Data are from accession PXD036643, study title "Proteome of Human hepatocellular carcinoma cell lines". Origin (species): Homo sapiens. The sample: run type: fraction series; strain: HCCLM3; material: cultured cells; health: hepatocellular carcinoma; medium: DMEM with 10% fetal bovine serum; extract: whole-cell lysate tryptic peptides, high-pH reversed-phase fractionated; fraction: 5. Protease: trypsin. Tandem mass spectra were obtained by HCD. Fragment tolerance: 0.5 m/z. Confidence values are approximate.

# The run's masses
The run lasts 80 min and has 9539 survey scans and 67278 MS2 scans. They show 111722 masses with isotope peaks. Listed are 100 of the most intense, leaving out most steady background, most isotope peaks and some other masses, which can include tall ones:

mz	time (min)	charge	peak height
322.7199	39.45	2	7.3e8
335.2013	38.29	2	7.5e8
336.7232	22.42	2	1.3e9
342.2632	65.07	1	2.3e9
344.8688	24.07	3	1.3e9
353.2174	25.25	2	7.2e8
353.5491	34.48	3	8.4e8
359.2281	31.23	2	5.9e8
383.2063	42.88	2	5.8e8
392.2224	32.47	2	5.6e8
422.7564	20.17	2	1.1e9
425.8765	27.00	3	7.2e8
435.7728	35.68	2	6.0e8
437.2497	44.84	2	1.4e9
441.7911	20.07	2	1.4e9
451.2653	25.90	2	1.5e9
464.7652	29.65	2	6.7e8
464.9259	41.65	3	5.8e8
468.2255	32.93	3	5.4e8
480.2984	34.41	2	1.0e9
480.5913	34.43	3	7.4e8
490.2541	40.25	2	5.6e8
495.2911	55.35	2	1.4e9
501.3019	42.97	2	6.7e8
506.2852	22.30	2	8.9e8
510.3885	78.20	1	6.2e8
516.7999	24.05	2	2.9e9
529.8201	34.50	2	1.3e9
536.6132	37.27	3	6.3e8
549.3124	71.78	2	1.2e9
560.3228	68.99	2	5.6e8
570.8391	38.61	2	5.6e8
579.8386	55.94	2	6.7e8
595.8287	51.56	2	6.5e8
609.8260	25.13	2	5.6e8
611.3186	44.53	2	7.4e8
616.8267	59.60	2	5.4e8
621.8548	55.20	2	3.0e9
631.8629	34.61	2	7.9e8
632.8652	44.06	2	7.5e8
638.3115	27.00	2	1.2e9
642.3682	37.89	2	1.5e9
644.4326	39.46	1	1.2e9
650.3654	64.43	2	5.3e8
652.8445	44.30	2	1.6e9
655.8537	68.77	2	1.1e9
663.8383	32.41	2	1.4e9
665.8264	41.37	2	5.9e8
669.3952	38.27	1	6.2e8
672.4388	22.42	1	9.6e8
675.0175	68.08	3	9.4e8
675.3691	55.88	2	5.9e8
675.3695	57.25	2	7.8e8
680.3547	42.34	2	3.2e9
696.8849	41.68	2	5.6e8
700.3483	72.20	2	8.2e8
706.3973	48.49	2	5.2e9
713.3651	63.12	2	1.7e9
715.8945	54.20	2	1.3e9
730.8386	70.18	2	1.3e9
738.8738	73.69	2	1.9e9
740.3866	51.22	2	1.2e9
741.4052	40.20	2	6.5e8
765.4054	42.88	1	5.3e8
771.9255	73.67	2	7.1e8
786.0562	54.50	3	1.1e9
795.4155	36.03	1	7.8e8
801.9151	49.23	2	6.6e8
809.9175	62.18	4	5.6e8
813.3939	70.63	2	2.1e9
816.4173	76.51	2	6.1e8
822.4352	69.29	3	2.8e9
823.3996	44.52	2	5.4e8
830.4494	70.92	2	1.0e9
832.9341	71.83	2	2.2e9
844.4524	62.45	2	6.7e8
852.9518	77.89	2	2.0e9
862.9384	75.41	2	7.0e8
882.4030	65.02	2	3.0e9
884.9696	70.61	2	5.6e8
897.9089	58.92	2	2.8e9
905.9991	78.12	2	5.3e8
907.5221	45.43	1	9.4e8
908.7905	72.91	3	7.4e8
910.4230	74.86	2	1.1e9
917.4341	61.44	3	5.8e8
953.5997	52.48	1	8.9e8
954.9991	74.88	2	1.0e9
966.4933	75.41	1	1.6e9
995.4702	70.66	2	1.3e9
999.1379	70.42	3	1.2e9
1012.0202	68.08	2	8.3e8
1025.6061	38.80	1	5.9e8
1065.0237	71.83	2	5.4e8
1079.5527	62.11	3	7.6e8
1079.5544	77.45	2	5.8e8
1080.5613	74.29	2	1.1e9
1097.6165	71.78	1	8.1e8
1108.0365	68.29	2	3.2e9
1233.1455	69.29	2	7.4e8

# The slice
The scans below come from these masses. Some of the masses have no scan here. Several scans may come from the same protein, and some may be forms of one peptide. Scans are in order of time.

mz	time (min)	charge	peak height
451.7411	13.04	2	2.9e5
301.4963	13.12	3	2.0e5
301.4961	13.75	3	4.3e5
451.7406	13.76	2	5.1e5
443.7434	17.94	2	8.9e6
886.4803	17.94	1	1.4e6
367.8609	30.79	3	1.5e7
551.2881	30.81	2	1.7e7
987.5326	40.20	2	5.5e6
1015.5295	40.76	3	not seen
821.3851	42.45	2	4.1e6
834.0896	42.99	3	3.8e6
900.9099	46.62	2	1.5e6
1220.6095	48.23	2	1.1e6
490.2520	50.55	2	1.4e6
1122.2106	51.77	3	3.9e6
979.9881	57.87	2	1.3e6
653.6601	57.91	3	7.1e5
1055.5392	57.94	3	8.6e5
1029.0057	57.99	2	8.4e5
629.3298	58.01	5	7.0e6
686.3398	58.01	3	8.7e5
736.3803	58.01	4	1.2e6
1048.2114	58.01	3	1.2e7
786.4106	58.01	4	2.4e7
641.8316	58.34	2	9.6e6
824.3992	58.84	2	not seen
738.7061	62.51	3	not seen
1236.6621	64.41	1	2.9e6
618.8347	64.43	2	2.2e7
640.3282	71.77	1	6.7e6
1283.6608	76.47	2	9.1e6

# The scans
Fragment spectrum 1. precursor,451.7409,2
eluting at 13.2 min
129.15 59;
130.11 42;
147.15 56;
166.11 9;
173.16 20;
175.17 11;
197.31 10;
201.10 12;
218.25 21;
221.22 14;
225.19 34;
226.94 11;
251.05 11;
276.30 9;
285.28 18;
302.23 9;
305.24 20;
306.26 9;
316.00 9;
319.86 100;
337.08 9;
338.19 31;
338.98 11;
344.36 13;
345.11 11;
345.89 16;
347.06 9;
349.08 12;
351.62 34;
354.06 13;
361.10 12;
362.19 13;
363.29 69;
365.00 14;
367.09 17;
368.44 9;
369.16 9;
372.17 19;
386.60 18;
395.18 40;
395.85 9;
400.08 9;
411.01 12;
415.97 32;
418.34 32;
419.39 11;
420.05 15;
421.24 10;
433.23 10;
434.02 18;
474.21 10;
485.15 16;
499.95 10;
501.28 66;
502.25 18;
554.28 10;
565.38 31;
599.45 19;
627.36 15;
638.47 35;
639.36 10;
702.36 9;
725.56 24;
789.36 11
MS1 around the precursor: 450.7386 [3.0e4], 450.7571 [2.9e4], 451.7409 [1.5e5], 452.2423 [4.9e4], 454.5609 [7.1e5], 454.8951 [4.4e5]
Best hit: LSHM[Oxidation]LSAK
Certainty: 0.99
Protein: Coatomer subunit beta (COPB1, P53618)
Peaks accounted for:
mz,ion
129.15,y1-18
147.15,y1
173.16,a2
201.10,b2
218.25,y2
305.24,y3
338.19,b3
351.62,y6^2
395.18,y7^2
418.34,y4
419.39,y4+i
565.38,y5
702.36,y6
789.36,y7

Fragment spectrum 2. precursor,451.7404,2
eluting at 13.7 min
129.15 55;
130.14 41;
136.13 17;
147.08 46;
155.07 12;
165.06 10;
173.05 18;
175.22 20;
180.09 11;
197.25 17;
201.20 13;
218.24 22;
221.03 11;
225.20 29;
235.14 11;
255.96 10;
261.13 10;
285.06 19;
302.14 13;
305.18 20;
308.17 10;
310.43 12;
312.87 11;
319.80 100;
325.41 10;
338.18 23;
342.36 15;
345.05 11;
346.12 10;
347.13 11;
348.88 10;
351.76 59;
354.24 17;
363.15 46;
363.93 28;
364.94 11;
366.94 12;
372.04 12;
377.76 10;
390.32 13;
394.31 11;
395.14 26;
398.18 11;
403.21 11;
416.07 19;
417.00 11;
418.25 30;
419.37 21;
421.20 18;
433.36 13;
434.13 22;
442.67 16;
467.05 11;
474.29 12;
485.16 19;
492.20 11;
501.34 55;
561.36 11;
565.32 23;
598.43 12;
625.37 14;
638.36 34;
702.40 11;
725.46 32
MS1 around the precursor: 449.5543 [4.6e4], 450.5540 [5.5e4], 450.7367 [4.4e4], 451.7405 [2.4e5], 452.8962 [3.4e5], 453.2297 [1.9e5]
The same precursor as scan 1. The peaks in common include scan 1's b3, y1, y2, y3, y4, y5, y6 and y6^2.
Best hit: LSHM[Oxidation]LSAK
Certainty: 0.99
Protein: Coatomer subunit beta (COPB1, P53618)
Peaks accounted for:
mz,ion
129.15,y1-18
147.08,y1
173.05,a2
201.20,b2
218.24,y2
305.18,y3
338.18,b3
351.76,y6^2
418.25,y4
442.67,precursor-18^2
485.16,b4
565.32,y5
702.40,y6

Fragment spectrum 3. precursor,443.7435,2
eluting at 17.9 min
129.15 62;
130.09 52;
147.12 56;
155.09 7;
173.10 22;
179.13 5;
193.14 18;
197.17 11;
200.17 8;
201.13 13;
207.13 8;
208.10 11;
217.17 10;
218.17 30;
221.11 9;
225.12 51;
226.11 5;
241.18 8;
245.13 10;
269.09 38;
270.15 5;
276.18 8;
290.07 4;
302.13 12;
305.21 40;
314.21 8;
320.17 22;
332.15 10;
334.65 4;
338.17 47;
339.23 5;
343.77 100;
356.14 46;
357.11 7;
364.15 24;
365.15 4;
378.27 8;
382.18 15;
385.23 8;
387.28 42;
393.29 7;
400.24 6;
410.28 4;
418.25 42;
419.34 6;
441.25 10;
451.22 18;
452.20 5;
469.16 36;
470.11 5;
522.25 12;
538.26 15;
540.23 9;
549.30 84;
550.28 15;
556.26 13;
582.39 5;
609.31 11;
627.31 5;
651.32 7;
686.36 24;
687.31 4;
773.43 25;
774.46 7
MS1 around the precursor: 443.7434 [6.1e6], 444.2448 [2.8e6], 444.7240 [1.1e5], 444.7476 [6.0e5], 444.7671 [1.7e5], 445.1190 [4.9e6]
Against scan 2, the neutral mass is about 15.99 Da lighter. Recurring here: scan 2's b2, b3, y1, y2, y3 and y4. Shifted by that mass, divided by the ion's charge: scan 2's b4 to 469.16, y5 to 549.30, y6 to 686.36, y6^2 to 343.77.
Best hit: LSHMLSAK
Certainty: 0.99
Protein: Coatomer subunit beta (COPB1, P53618)
Peaks accounted for:
mz,ion
129.15,y1-18
147.12,y1
173.10,a2
200.17,y2-18
201.13,b2
218.17,y2
305.21,y3
320.17,b3-18
338.17,b3
343.77,y6^2
387.28,y7^2
400.24,y4-18
418.25,y4
419.34,y4+i
441.25,a4
451.22,b4-18
469.16,b4
470.11,b4+i
549.30,y5
550.28,y5+i
582.39,b5
651.32,b6-18
686.36,y6
687.31,y6+i
773.43,y7
774.46,y7+i

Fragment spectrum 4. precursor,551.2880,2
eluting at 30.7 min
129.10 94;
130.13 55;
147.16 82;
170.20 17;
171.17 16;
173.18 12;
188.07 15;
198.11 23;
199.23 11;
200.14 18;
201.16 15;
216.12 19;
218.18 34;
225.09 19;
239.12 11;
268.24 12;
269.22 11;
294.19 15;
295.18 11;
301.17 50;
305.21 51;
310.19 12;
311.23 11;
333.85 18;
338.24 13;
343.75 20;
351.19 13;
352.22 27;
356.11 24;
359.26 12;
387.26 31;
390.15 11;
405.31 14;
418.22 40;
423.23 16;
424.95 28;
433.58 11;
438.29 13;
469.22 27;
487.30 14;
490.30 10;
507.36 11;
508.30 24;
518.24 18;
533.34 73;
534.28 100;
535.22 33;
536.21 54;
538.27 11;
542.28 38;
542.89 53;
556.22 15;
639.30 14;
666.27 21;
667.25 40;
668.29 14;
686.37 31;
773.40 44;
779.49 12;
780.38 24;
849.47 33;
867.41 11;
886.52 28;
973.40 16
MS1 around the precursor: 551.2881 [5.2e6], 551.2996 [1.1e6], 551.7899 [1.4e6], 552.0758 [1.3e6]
Relative to scan 3, this peptide measures about 215.09 Da heavier. The peaks in common include scan 3's y1, y2, y3, y4, y6, y6^2, y7 and y7^2.
Best hit: QSLSHMLSAK
Certainty: 0.99
Protein: Coatomer subunit beta (COPB1, P53618)
Peaks accounted for:
mz,ion
129.10,y1-18
147.16,y1
188.07,a2
198.11,b2-18
200.14,y2-18
216.12,b2
218.18,y2
301.17,a3
305.21,y3
343.75,y6^2
387.26,y7^2
418.22,y4
487.30,y9^2
542.28,precursor-18^2
666.27,b6-18
686.37,y6
773.40,y7
779.49,b7-18
780.38,b7-17
867.41,b8-17
886.52,y8
973.40,y9

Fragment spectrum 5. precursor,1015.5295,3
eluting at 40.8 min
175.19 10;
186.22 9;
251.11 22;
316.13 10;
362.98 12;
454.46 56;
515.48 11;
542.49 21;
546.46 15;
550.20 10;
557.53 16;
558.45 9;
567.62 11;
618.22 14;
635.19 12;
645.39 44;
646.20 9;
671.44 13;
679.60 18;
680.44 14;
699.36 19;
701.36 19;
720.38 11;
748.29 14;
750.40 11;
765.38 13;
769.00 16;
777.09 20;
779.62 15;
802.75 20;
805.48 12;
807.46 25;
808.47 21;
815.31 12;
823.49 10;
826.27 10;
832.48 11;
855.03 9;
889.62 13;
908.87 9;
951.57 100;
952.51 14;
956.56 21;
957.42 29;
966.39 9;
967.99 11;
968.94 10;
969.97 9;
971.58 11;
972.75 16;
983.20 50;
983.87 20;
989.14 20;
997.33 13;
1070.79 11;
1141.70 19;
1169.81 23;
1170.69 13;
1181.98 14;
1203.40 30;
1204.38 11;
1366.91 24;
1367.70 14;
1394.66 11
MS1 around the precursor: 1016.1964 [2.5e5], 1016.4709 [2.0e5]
Best hit: AATAARPPAPPPAPQPPS[Phospho]PTPSPPRPTLAR
Certainty: 0.90
Alternative assignments: AATAARPPAPPPAPQPPSPT[Phospho]PSPPRPTLAR 0.05
Localization is not certain.
Protein: Proline-rich AKT1 substrate 1 (AKT1S1, Q96B36)
Peaks accounted for, assuming the first:
mz,ion
175.19,y1
454.46,y8^2
542.49,b6
546.46,y10^2
550.20,b12^2
557.53,y5
645.39,y12^2
777.09,y15-98^2
779.62,a9
807.46,b9
826.27,y15^2
889.62,y8-18 or y17-98^2
983.20,precursor-98^3
1070.79,y21-98^2 or a12
1169.81,b13
1170.69,b13+i

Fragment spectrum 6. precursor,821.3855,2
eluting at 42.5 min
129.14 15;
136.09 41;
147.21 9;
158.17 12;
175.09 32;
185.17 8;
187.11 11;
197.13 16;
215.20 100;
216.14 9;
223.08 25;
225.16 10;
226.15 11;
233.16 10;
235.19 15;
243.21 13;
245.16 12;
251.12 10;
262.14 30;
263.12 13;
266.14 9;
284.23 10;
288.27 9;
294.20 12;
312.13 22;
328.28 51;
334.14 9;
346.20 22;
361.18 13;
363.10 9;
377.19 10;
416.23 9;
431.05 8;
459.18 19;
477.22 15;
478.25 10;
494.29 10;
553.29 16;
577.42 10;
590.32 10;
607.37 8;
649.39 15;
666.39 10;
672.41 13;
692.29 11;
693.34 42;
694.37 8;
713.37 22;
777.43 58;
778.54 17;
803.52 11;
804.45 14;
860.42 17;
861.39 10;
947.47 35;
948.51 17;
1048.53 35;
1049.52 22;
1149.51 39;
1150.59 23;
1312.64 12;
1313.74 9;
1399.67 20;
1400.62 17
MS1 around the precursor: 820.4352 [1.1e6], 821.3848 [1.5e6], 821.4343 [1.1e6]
Best hit: EISYTTSFC[Carbamidomethyl]HQLR
Certainty: 0.99
Protein: Broad substrate specificity ATP-binding cassette transporter ABCG2 (ABCG2, Q9UNQ0)
Peaks accounted for:
mz,ion
136.09,Y immonium
158.17,y1-17
175.09,y1
215.20,a2
225.16,b2-18
243.21,b2
288.27,y2
312.13,b3-18
416.23,y3
553.29,y4
713.37,y5
860.42,y6
861.39,y6+i
947.47,y7
948.51,y7+i
1048.53,y8
1049.52,y8+i
1149.51,y9
1150.59,y9+i
1312.64,y10
1313.74,y10+i
1399.67,y11
1400.62,y11+i

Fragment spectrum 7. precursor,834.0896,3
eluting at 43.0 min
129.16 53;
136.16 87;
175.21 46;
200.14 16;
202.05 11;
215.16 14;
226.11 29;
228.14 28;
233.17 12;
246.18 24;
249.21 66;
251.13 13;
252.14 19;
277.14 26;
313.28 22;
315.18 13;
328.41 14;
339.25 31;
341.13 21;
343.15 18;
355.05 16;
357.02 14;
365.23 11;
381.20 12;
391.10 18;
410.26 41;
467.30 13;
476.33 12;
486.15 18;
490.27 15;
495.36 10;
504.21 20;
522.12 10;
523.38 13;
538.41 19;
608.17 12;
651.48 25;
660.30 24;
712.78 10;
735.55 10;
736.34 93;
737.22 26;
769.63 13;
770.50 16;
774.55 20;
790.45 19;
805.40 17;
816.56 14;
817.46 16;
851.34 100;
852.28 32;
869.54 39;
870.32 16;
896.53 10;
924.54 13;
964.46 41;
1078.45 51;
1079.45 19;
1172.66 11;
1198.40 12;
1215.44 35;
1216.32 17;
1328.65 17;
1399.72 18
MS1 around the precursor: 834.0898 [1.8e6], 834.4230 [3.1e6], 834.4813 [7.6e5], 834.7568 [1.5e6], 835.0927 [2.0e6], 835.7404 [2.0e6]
Best hit: IYSGTIKPQLAIHNIN[Deamidated]GNC[Carbamidomethyl]TER
Certainty: 0.95
Protein: Ribosome-releasing factor 2, mitochondrial (GFM2, Q969S9)
Peaks accounted for:
mz,ion
136.16,Y immonium
175.21,y1
249.21,a2
277.14,b2
467.30,y12^3
504.21,b5-18
522.12,b5
608.17,b17^3 or y10^2
736.34,y6
737.22,y6+i
816.56,b15-18^2
851.34,y7
852.28,y7+i
869.54,y15^2
924.54,y16-18^2
964.46,y8
1078.45,y9
1079.45,y9+i
1172.66,b11
1215.44,y10
1216.32,y10+i
1328.65,y11
1399.72,y12

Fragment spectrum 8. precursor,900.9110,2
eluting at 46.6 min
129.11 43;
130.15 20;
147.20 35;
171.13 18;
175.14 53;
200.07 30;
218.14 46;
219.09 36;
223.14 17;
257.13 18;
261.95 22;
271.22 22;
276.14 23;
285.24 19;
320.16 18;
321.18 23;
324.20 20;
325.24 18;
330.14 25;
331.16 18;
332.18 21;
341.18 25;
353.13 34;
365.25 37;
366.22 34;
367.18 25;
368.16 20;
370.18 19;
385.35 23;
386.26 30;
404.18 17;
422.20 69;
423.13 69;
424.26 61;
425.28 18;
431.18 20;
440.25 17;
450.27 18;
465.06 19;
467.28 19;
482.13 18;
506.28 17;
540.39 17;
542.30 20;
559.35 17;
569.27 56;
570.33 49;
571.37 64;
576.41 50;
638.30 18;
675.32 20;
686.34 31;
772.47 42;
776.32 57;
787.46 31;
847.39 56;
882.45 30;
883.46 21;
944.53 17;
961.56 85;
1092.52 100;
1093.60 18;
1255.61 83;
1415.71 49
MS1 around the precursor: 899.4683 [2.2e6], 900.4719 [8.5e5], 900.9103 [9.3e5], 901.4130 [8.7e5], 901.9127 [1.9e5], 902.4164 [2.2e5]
Best hit: LGNTC[Carbamidomethyl]YMNATVQC[Carbamidomethyl]IR
Certainty: 0.99
Protein: Ubiquitin carboxyl-terminal hydrolase 14 (USP14, P54578)
Peaks accounted for:
mz,ion
171.13,b2
175.14,y1
257.13,a3
271.22,y2-17
285.24,b3
386.26,b4
431.18,y3-17
559.35,y4-17
576.41,y4
675.32,y5
776.32,y6
847.39,y7
944.53,y8-17
961.56,y8
1092.52,y9
1093.60,y9+i
1255.61,y10
1415.71,y11

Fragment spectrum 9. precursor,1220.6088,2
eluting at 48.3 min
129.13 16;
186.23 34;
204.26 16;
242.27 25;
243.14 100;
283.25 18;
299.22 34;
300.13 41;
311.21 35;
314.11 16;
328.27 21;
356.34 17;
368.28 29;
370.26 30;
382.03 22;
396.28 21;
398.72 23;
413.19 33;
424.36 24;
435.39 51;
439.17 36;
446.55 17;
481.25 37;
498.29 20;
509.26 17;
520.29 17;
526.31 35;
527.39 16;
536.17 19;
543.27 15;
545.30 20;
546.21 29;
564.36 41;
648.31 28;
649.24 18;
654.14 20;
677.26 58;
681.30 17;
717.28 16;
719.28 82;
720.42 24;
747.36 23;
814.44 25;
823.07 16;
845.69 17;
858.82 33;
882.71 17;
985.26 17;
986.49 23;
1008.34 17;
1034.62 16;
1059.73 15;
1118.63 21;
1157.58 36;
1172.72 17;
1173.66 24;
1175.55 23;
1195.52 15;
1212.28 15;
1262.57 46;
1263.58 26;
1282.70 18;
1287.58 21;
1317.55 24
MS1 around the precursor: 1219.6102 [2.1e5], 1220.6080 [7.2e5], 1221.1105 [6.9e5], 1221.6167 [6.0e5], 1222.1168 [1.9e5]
Best hit: unassigned

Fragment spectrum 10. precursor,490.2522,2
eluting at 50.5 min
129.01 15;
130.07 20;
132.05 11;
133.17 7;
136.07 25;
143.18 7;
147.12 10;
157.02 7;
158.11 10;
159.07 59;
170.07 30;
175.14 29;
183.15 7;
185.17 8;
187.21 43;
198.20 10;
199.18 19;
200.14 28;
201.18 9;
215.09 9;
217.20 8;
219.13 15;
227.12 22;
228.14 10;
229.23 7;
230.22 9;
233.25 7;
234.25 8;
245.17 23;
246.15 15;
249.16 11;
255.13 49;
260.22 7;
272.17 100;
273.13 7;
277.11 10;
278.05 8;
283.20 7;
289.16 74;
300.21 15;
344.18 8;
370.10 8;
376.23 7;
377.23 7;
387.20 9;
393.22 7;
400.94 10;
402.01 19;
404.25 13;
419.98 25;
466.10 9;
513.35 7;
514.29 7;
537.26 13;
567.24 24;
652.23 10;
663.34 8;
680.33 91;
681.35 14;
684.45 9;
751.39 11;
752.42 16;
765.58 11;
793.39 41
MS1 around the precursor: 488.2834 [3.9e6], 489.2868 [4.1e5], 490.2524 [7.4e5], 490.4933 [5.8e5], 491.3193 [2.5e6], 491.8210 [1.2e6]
Best hit: WILYDNR
Certainty: 0.99
Protein: Histone-lysine N-methyltransferase SETMAR (SETMAR, Q53H47)
Peaks accounted for:
mz,ion
136.07,Y immonium
157.02,y1-18
158.11,y1-17
175.14,y1
272.17,a2
289.16,y2
300.21,b2
387.20,y3-17
404.25,y3
567.24,y4
663.34,y5-17 or a5
680.33,y5
681.35,y5+i
793.39,y6

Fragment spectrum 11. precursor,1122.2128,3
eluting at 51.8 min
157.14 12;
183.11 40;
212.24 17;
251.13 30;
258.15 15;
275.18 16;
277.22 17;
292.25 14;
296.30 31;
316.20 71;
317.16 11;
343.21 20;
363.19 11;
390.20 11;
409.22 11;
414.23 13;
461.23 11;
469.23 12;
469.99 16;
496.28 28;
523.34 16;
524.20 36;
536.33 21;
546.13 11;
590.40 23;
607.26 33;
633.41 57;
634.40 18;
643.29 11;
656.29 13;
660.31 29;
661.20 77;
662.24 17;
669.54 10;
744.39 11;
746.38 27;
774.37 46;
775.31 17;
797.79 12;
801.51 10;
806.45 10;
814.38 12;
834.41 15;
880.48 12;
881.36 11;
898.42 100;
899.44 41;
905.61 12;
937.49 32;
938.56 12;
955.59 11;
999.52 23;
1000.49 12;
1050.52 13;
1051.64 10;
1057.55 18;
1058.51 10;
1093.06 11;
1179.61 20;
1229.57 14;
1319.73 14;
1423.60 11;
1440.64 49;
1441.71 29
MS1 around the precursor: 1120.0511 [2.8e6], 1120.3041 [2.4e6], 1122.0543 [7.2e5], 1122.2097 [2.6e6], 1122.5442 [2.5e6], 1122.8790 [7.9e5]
Best hit: EVHGMAQPSQNNYWKAMEGIFMKPSELLK as its M+1 isotope
Certainty: 0.35
Protein: Stromal cell-derived factor 2 (SDF2, Q99470), if the peptide is right
Peaks accounted for:
mz,ion
212.24,b4^2
469.23,b9^2
590.40,b11^2
607.26,b6-18
797.79,y14^2
814.38,y7
937.49,b9
938.56,b9+i
1093.06,y18^2
1179.61,b11

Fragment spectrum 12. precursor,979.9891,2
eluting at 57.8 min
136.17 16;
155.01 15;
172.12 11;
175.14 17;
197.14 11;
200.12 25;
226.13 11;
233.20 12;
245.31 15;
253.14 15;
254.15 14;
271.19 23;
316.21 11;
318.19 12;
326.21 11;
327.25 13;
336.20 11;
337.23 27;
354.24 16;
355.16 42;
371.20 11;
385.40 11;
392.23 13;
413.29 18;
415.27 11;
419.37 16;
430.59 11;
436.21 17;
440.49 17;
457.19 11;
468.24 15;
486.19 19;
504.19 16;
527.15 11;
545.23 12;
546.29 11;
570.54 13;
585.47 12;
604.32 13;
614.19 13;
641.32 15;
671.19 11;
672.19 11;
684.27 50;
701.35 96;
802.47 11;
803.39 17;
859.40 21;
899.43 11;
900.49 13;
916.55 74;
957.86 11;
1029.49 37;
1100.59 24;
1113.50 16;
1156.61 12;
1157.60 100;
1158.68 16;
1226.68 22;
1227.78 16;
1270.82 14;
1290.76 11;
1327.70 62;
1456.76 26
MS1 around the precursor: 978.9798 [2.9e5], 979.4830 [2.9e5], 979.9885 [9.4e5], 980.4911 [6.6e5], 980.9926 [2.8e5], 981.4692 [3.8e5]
Best hit: QAATMEGIGAIGGTPPAFNR
Certainty: 0.99
Protein: Non-POU domain-containing octamer-binding protein (NONO, Q15233)
Peaks accounted for:
mz,ion
172.12,a2
175.14,y1
200.12,b2
253.14,b3-18
271.19,b3 or y2-18
354.24,b4-18
355.16,b4-17
436.21,y3
486.19,b5-17
604.32,y5
614.19,b6-18
671.19,b7-18
672.19,b7-17
684.27,y6-17
701.35,y6
802.47,y7 or b8
859.40,y8 or b9
899.43,y9-17
916.55,y9
1029.49,y10
1100.59,y11 or b12
1157.60,y12
1158.68,y12+i
1270.82,y13
1327.70,y14
1456.76,y15

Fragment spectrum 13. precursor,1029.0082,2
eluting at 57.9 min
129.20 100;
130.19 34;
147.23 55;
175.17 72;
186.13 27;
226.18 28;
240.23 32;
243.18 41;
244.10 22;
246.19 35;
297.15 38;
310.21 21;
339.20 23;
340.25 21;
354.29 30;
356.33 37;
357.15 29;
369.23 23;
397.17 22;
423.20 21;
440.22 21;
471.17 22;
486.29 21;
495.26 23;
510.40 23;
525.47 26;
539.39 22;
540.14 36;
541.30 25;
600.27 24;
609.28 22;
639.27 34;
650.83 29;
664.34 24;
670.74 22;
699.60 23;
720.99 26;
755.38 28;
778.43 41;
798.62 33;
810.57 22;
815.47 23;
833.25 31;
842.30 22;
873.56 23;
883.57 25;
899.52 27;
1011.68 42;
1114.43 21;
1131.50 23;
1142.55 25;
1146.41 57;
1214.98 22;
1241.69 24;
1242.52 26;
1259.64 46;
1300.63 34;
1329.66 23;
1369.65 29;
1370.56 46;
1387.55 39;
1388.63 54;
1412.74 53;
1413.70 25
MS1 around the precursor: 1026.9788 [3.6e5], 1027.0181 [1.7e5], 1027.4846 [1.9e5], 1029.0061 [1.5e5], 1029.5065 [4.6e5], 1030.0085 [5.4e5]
Best hit: GKENQLQLSC[Carbamidomethyl]FINQEVK + a sodium ion in place of a proton (+21.982 Da) (site open)
Certainty: 0.90
Protein: Ubiquitin carboxyl-terminal hydrolase 14 (USP14, P54578)
Peaks accounted for:
mz,ion
129.20,y1-18
147.23,y1
186.13,b2
246.19,y2
297.15,b3-18
397.17,y3
525.47,y4
539.39,b5-18
540.14,b5-17
639.27,y5
798.62,b7
899.52,y7
1146.41,y9
1241.69,y10-18
1242.52,y10-17
1259.64,y10
1369.65,y11-18
1387.55,y11

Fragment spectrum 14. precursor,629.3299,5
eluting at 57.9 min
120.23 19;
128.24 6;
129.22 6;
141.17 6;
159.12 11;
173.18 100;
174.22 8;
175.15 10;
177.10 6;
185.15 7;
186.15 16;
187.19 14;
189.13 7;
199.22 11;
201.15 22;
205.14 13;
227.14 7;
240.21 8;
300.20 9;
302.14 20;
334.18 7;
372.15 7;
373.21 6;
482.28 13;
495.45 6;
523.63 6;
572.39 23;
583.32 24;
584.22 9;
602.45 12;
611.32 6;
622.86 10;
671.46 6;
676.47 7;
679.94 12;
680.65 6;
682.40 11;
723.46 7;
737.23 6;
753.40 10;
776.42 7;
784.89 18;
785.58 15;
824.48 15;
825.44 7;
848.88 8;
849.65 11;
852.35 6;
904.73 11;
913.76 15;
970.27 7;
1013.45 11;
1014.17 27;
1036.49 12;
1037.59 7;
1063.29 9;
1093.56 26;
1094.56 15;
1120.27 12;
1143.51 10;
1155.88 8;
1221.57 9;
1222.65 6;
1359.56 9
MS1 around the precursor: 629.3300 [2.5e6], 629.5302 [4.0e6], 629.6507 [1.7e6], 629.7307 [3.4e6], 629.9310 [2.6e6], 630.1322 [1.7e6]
Best hit: SIFGEDALANVSIEKPIHQGPDAAVTGHIR
Certainty: 0.99
Protein: Coatomer subunit beta (COPB1, P53618)
Peaks accounted for:
mz,ion
173.18,a2
175.15,y1
201.15,b2
482.28,y4
523.63,y15^3
583.32,y5
584.22,y5+i
611.32,y12^2
679.94,y13^2
682.40,y6
753.40,y7
784.89,y15^2
824.48,y8
825.44,y8+i
848.88,y16^2
913.76,y17^2 or y26^3
970.27,y18^2
1013.45,y19^2 or y29-18^3
1036.49,y10
1037.59,y10+i
1063.29,y20^2
1093.56,y11
1094.56,y11+i
1120.27,y21^2
1155.88,y22^2
1221.57,y12
1222.65,y12+i
1359.56,b27^2

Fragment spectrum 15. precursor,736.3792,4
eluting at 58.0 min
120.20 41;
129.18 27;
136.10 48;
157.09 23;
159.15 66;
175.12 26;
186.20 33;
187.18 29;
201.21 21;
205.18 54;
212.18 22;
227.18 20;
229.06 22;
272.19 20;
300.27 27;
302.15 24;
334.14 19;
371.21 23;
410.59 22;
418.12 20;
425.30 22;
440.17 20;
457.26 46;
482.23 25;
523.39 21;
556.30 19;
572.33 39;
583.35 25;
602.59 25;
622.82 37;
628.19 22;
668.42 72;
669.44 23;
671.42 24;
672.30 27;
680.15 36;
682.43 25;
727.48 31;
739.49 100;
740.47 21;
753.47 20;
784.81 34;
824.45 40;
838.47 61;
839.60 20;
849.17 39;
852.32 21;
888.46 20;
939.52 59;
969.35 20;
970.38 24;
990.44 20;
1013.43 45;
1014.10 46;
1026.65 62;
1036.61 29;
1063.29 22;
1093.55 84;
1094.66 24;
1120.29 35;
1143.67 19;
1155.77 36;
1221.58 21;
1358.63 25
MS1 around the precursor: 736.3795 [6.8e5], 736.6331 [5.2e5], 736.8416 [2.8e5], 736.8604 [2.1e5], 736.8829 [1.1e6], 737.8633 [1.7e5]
Relative to scan 14, the neutral mass is about 200.13 Da lighter. The two peak together, so the shorter may have broken off the longer in the ion source. Recurring here: that scan's y12, y13^2, y15^2, y16^2, y18^2, y20^2, y21^2 and y22^2.
Best hit: FGEDALANVSIEKPIHQGPDAAVTGHIR
Certainty: 0.99
Protein: Coatomer subunit beta (COPB1, P53618)
Peaks accounted for:
mz,ion
120.20,F immonium
157.09,y1-18
175.12,y1
205.18,b2
334.14,b3
425.30,y3
482.23,y4
583.35,y5
680.15,y13^2
682.43,y6
727.48,b14-18^2 or y14-18^2
753.47,y7
784.81,y15^2
824.45,y8
849.17,y16^2
939.52,y9
970.38,y18^2
1013.43,y19^2
1036.61,y10
1063.29,y20^2
1093.55,y11
1094.66,y11+i
1120.29,y21^2
1155.77,y22^2
1221.58,y12
1358.63,y13

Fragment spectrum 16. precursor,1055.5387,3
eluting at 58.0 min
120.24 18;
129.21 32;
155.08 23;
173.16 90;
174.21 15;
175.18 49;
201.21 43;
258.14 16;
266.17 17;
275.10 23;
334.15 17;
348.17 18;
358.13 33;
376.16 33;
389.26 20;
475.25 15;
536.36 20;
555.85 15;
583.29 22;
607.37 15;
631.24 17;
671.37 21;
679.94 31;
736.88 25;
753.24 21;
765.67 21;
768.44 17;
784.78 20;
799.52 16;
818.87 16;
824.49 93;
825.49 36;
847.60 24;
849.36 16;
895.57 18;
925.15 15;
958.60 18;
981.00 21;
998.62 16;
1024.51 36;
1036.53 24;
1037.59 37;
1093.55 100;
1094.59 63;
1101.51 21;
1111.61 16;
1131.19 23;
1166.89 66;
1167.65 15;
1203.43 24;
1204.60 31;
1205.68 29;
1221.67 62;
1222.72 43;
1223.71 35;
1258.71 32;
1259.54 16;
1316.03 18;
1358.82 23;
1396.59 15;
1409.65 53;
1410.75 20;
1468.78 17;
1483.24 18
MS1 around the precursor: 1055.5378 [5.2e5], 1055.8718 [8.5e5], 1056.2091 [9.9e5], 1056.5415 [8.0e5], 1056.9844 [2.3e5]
Against scan 14, this peptide measures about 21.98 Da heavier. The peaks in common include scan 14's y5, y8, y10, y11, y12, y13^2, y15^2 and y16^2. Moved by the same mass, divided by the ion's charge: that scan's y18^2 to 981.00, y21^2 to 1131.19, y22^2 to 1166.89.
Best hit: SIFGEDALANVSIEKPIHQGPDAAVTGHIR + a sodium ion in place of a proton (+21.982 Da) (site open)
Certainty: 0.90
Protein: Coatomer subunit beta (COPB1, P53618)
Peaks accounted for:
mz,ion
120.24,F immonium
173.16,a2
175.18,y1
201.21,b2
348.17,b3
583.29,y5
631.24,b6-18
679.94,y13^2
784.78,y15^2
824.49,y8
825.49,y8+i
847.60,b16^2
849.36,y16^2
981.00,y18^2
1024.51,y19^2
1036.53,y10
1093.55,y11
1094.59,y11+i
1131.19,y21^2
1166.89,y22^2
1204.60,b12
1205.68,b12+i
1221.67,y12
1222.72,y12+i
1258.71,y24^2
1316.03,y25^2
1358.82,y13
1409.65,y27^2
1468.78,b14
1483.24,y28^2

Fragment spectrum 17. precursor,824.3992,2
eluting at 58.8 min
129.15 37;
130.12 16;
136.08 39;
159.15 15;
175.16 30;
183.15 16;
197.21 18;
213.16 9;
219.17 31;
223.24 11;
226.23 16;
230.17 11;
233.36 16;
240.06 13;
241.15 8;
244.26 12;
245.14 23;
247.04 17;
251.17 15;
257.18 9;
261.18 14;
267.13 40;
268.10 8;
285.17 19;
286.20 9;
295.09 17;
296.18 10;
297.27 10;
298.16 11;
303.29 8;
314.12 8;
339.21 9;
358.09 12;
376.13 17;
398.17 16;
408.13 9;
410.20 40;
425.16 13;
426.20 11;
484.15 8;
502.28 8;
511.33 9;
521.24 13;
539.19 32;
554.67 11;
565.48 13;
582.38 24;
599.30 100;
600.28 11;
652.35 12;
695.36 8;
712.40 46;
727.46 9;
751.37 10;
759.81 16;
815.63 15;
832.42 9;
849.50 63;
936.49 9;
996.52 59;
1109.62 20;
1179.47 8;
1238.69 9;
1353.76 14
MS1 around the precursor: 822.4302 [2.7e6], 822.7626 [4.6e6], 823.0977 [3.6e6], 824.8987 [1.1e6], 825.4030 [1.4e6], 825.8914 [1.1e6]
Best hit: YMDEIFHLPQAQR
Certainty: 0.99
Protein: Dol-P-Glc:Glc(2)Man(9)GlcNAc(2)-PP-Dol alpha-1,2-glucosyltransferase (ALG10, Q5BKT4) (or a close relative)
Peaks accounted for:
mz,ion
175.16,y1
267.13,a2
285.17,y2-18
295.09,b2
303.29,y2
410.20,b3
425.16,y7^2
502.28,y4
521.24,b4-18
539.19,b4
582.38,y5-17
599.30,y5
600.28,y5+i
652.35,b5
695.36,y6-17
712.40,y6
815.63,precursor-18^2
832.42,y7-17
849.50,y7
936.49,b7
996.52,y8
1109.62,y9
1238.69,y10
1353.76,y11

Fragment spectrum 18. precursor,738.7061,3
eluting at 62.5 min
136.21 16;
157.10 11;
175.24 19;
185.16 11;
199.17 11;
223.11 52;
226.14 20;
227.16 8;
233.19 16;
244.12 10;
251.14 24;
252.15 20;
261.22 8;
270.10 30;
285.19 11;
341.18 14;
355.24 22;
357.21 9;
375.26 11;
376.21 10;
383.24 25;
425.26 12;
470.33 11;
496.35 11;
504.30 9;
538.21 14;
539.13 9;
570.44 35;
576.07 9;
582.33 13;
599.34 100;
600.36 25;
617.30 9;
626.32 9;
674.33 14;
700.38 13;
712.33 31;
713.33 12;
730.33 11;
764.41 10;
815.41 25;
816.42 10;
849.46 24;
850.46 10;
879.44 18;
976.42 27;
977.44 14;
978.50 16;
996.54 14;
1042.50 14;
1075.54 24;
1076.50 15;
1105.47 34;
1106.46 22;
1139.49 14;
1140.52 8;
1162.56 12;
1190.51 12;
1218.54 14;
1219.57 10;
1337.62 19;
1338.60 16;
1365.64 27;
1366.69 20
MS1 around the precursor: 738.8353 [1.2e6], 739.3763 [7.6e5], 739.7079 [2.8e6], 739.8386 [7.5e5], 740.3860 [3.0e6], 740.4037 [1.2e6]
Compared with scan 17, this peptide measures about 566.31 Da heavier. Shared peaks include scan 17's y1, y5, y6, y7, y7^2 and y8. Shifted by that mass: that scan's b3 to 976.42 (b8 here), b4 to 1105.47 (b9 here), b5 to 1218.54 (b10 here).
Best hit: ALREPYMDEIFHLPQAQR
Certainty: 0.99
Protein: Dol-P-Glc:Glc(2)Man(9)GlcNAc(2)-PP-Dol alpha-1,2-glucosyltransferase (ALG10, Q5BKT4) (or a close relative)
Peaks accounted for:
mz,ion
136.21,Y immonium
157.10,a2 or y1-18
175.24,y1
185.16,b2
285.19,y2-18
341.18,b3
425.26,y7^2
470.33,b4
582.33,y5-17 or y14^3
599.34,y5
600.36,y5+i
674.33,b11-18^2
712.33,y6
730.33,b6
815.41,y13-18^2
849.46,y7
850.46,y7+i
976.42,b8
977.44,b8+i
978.50,y8-18
996.54,y8
1105.47,b9
1106.46,b9+i
1218.54,b10
1219.57,b10+i
1365.64,b11
1366.69,b11+i

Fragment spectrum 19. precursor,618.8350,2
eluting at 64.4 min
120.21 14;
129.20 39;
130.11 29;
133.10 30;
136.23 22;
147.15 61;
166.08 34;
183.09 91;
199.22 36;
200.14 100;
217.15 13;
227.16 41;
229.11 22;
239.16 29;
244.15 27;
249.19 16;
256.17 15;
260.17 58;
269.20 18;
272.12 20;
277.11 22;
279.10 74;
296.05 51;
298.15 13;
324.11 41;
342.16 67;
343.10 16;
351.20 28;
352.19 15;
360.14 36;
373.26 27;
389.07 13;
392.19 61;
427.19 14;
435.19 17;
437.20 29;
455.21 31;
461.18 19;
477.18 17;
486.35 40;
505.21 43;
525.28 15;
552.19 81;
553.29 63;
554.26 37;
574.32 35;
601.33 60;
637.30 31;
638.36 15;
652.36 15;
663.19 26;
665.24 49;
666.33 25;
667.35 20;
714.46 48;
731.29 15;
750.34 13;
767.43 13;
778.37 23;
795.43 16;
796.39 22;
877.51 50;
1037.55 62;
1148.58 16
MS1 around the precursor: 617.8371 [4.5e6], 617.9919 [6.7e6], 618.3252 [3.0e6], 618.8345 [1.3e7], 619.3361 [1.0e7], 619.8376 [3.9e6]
Best hit: AQC[Carbamidomethyl]YIDLIIK
Certainty: 0.99
Protein: Coatomer subunit beta (COPB1, P53618)
Peaks accounted for:
mz,ion
147.15,y1
183.09,b2-17
200.14,b2
260.17,y2
342.16,b3-18
360.14,b3
373.26,y3
486.35,y4
505.21,b4-18
601.33,y5
714.46,y6
877.51,y7
1037.55,y8
1148.58,y9-17

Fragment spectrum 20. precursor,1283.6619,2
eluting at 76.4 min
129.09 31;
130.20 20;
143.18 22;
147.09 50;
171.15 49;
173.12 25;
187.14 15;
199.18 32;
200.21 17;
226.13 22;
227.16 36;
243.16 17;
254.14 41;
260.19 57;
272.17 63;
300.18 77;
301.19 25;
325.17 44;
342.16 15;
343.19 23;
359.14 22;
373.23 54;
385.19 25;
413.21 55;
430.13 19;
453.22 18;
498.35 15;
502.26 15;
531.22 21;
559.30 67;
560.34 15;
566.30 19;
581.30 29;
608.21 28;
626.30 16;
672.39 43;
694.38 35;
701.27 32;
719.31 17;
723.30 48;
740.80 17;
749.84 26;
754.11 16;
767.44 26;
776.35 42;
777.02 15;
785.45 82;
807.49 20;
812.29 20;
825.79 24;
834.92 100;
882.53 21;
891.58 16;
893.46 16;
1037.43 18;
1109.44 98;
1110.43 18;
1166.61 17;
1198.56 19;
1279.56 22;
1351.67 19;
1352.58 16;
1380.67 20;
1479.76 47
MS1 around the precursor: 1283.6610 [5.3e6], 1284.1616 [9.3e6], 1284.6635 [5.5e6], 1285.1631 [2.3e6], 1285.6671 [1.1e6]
Best hit: unidentified

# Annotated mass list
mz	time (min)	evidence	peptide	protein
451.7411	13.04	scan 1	LSHM[Oxidation]LSAK	COPB1
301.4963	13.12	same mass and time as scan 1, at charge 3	LSHM[Oxidation]LSAK	COPB1
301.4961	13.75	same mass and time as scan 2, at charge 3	LSHM[Oxidation]LSAK	COPB1
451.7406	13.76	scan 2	LSHM[Oxidation]LSAK	COPB1
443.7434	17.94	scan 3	LSHMLSAK	COPB1
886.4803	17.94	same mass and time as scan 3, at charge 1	LSHMLSAK	COPB1
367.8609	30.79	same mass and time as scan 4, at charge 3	QSLSHMLSAK	COPB1
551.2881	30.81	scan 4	QSLSHMLSAK	COPB1
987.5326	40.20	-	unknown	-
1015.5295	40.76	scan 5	AATAARPPAPPPAPQPPS[Phospho]PTPSPPRPTLAR (site uncertain)	AKT1S1
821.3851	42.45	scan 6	EISYTTSFC[Carbamidomethyl]HQLR	ABCG2
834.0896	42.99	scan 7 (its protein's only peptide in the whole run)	IYSGTIKPQLAIHNIN[Deamidated]GNC[Carbamidomethyl]TER	GFM2 (rests on one peptide)
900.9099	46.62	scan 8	LGNTC[Carbamidomethyl]YMNATVQC[Carbamidomethyl]IR	USP14
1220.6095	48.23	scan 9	unknown	-
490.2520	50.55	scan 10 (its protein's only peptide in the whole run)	WILYDNR	SETMAR (rests on one peptide)
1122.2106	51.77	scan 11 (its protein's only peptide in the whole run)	EVHGMAQPSQNNYWKAMEGIFMKPSELLK as its M+1 isotope (only a guess)	SDF2, if the peptide is right (rests on one peptide)
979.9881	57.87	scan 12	QAATMEGIGAIGGTPPAFNR	NONO
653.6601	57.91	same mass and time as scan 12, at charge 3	QAATMEGIGAIGGTPPAFNR	NONO
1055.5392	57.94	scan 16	SIFGEDALANVSIEKPIHQGPDAAVTGHIR + a sodium ion in place of a proton (+21.982 Da) (site open)	COPB1
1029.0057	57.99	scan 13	GKENQLQLSC[Carbamidomethyl]FINQEVK + a sodium ion in place of a proton (+21.982 Da) (site open)	USP14
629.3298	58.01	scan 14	SIFGEDALANVSIEKPIHQGPDAAVTGHIR	COPB1
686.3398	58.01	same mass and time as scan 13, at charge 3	GKENQLQLSC[Carbamidomethyl]FINQEVK with a sodium ion in place of a proton (+21.982 Da) (unlocalised)	USP14
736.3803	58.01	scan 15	FGEDALANVSIEKPIHQGPDAAVTGHIR	COPB1
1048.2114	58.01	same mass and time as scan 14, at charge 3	SIFGEDALANVSIEKPIHQGPDAAVTGHIR	COPB1
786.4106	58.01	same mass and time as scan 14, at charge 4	SIFGEDALANVSIEKPIHQGPDAAVTGHIR	COPB1
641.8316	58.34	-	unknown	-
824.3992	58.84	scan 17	YMDEIFHLPQAQR	ALG10 (or a close relative)
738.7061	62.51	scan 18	ALREPYMDEIFHLPQAQR	ALG10 (or a close relative)
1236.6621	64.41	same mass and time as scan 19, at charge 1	AQC[Carbamidomethyl]YIDLIIK	COPB1
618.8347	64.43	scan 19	AQC[Carbamidomethyl]YIDLIIK	COPB1
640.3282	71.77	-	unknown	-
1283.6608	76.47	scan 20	unknown	-

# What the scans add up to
- Scans 1, 2, 3, 4, 14, 15, 16 and 19: 5 peptides of Coatomer subunit beta (COPB1, P53618). These scans cover residues 282-291, 637-646 and 899-928 of its 953 residues.
- Scans 8 and 13: 2 peptides of Ubiquitin carboxyl-terminal hydrolase 14 (USP14, P54578). These scans cover residues 110-124 and 268-284 of its 494 residues.
- Scans 17 and 18: 2 peptides of Dol-P-Glc:Glc(2)Man(9)GlcNAc(2)-PP-Dol alpha-1,2-glucosyltransferase (ALG10, Q5BKT4). These scans cover residues 30-47 of its 473 residues. Each could also come from a close relative.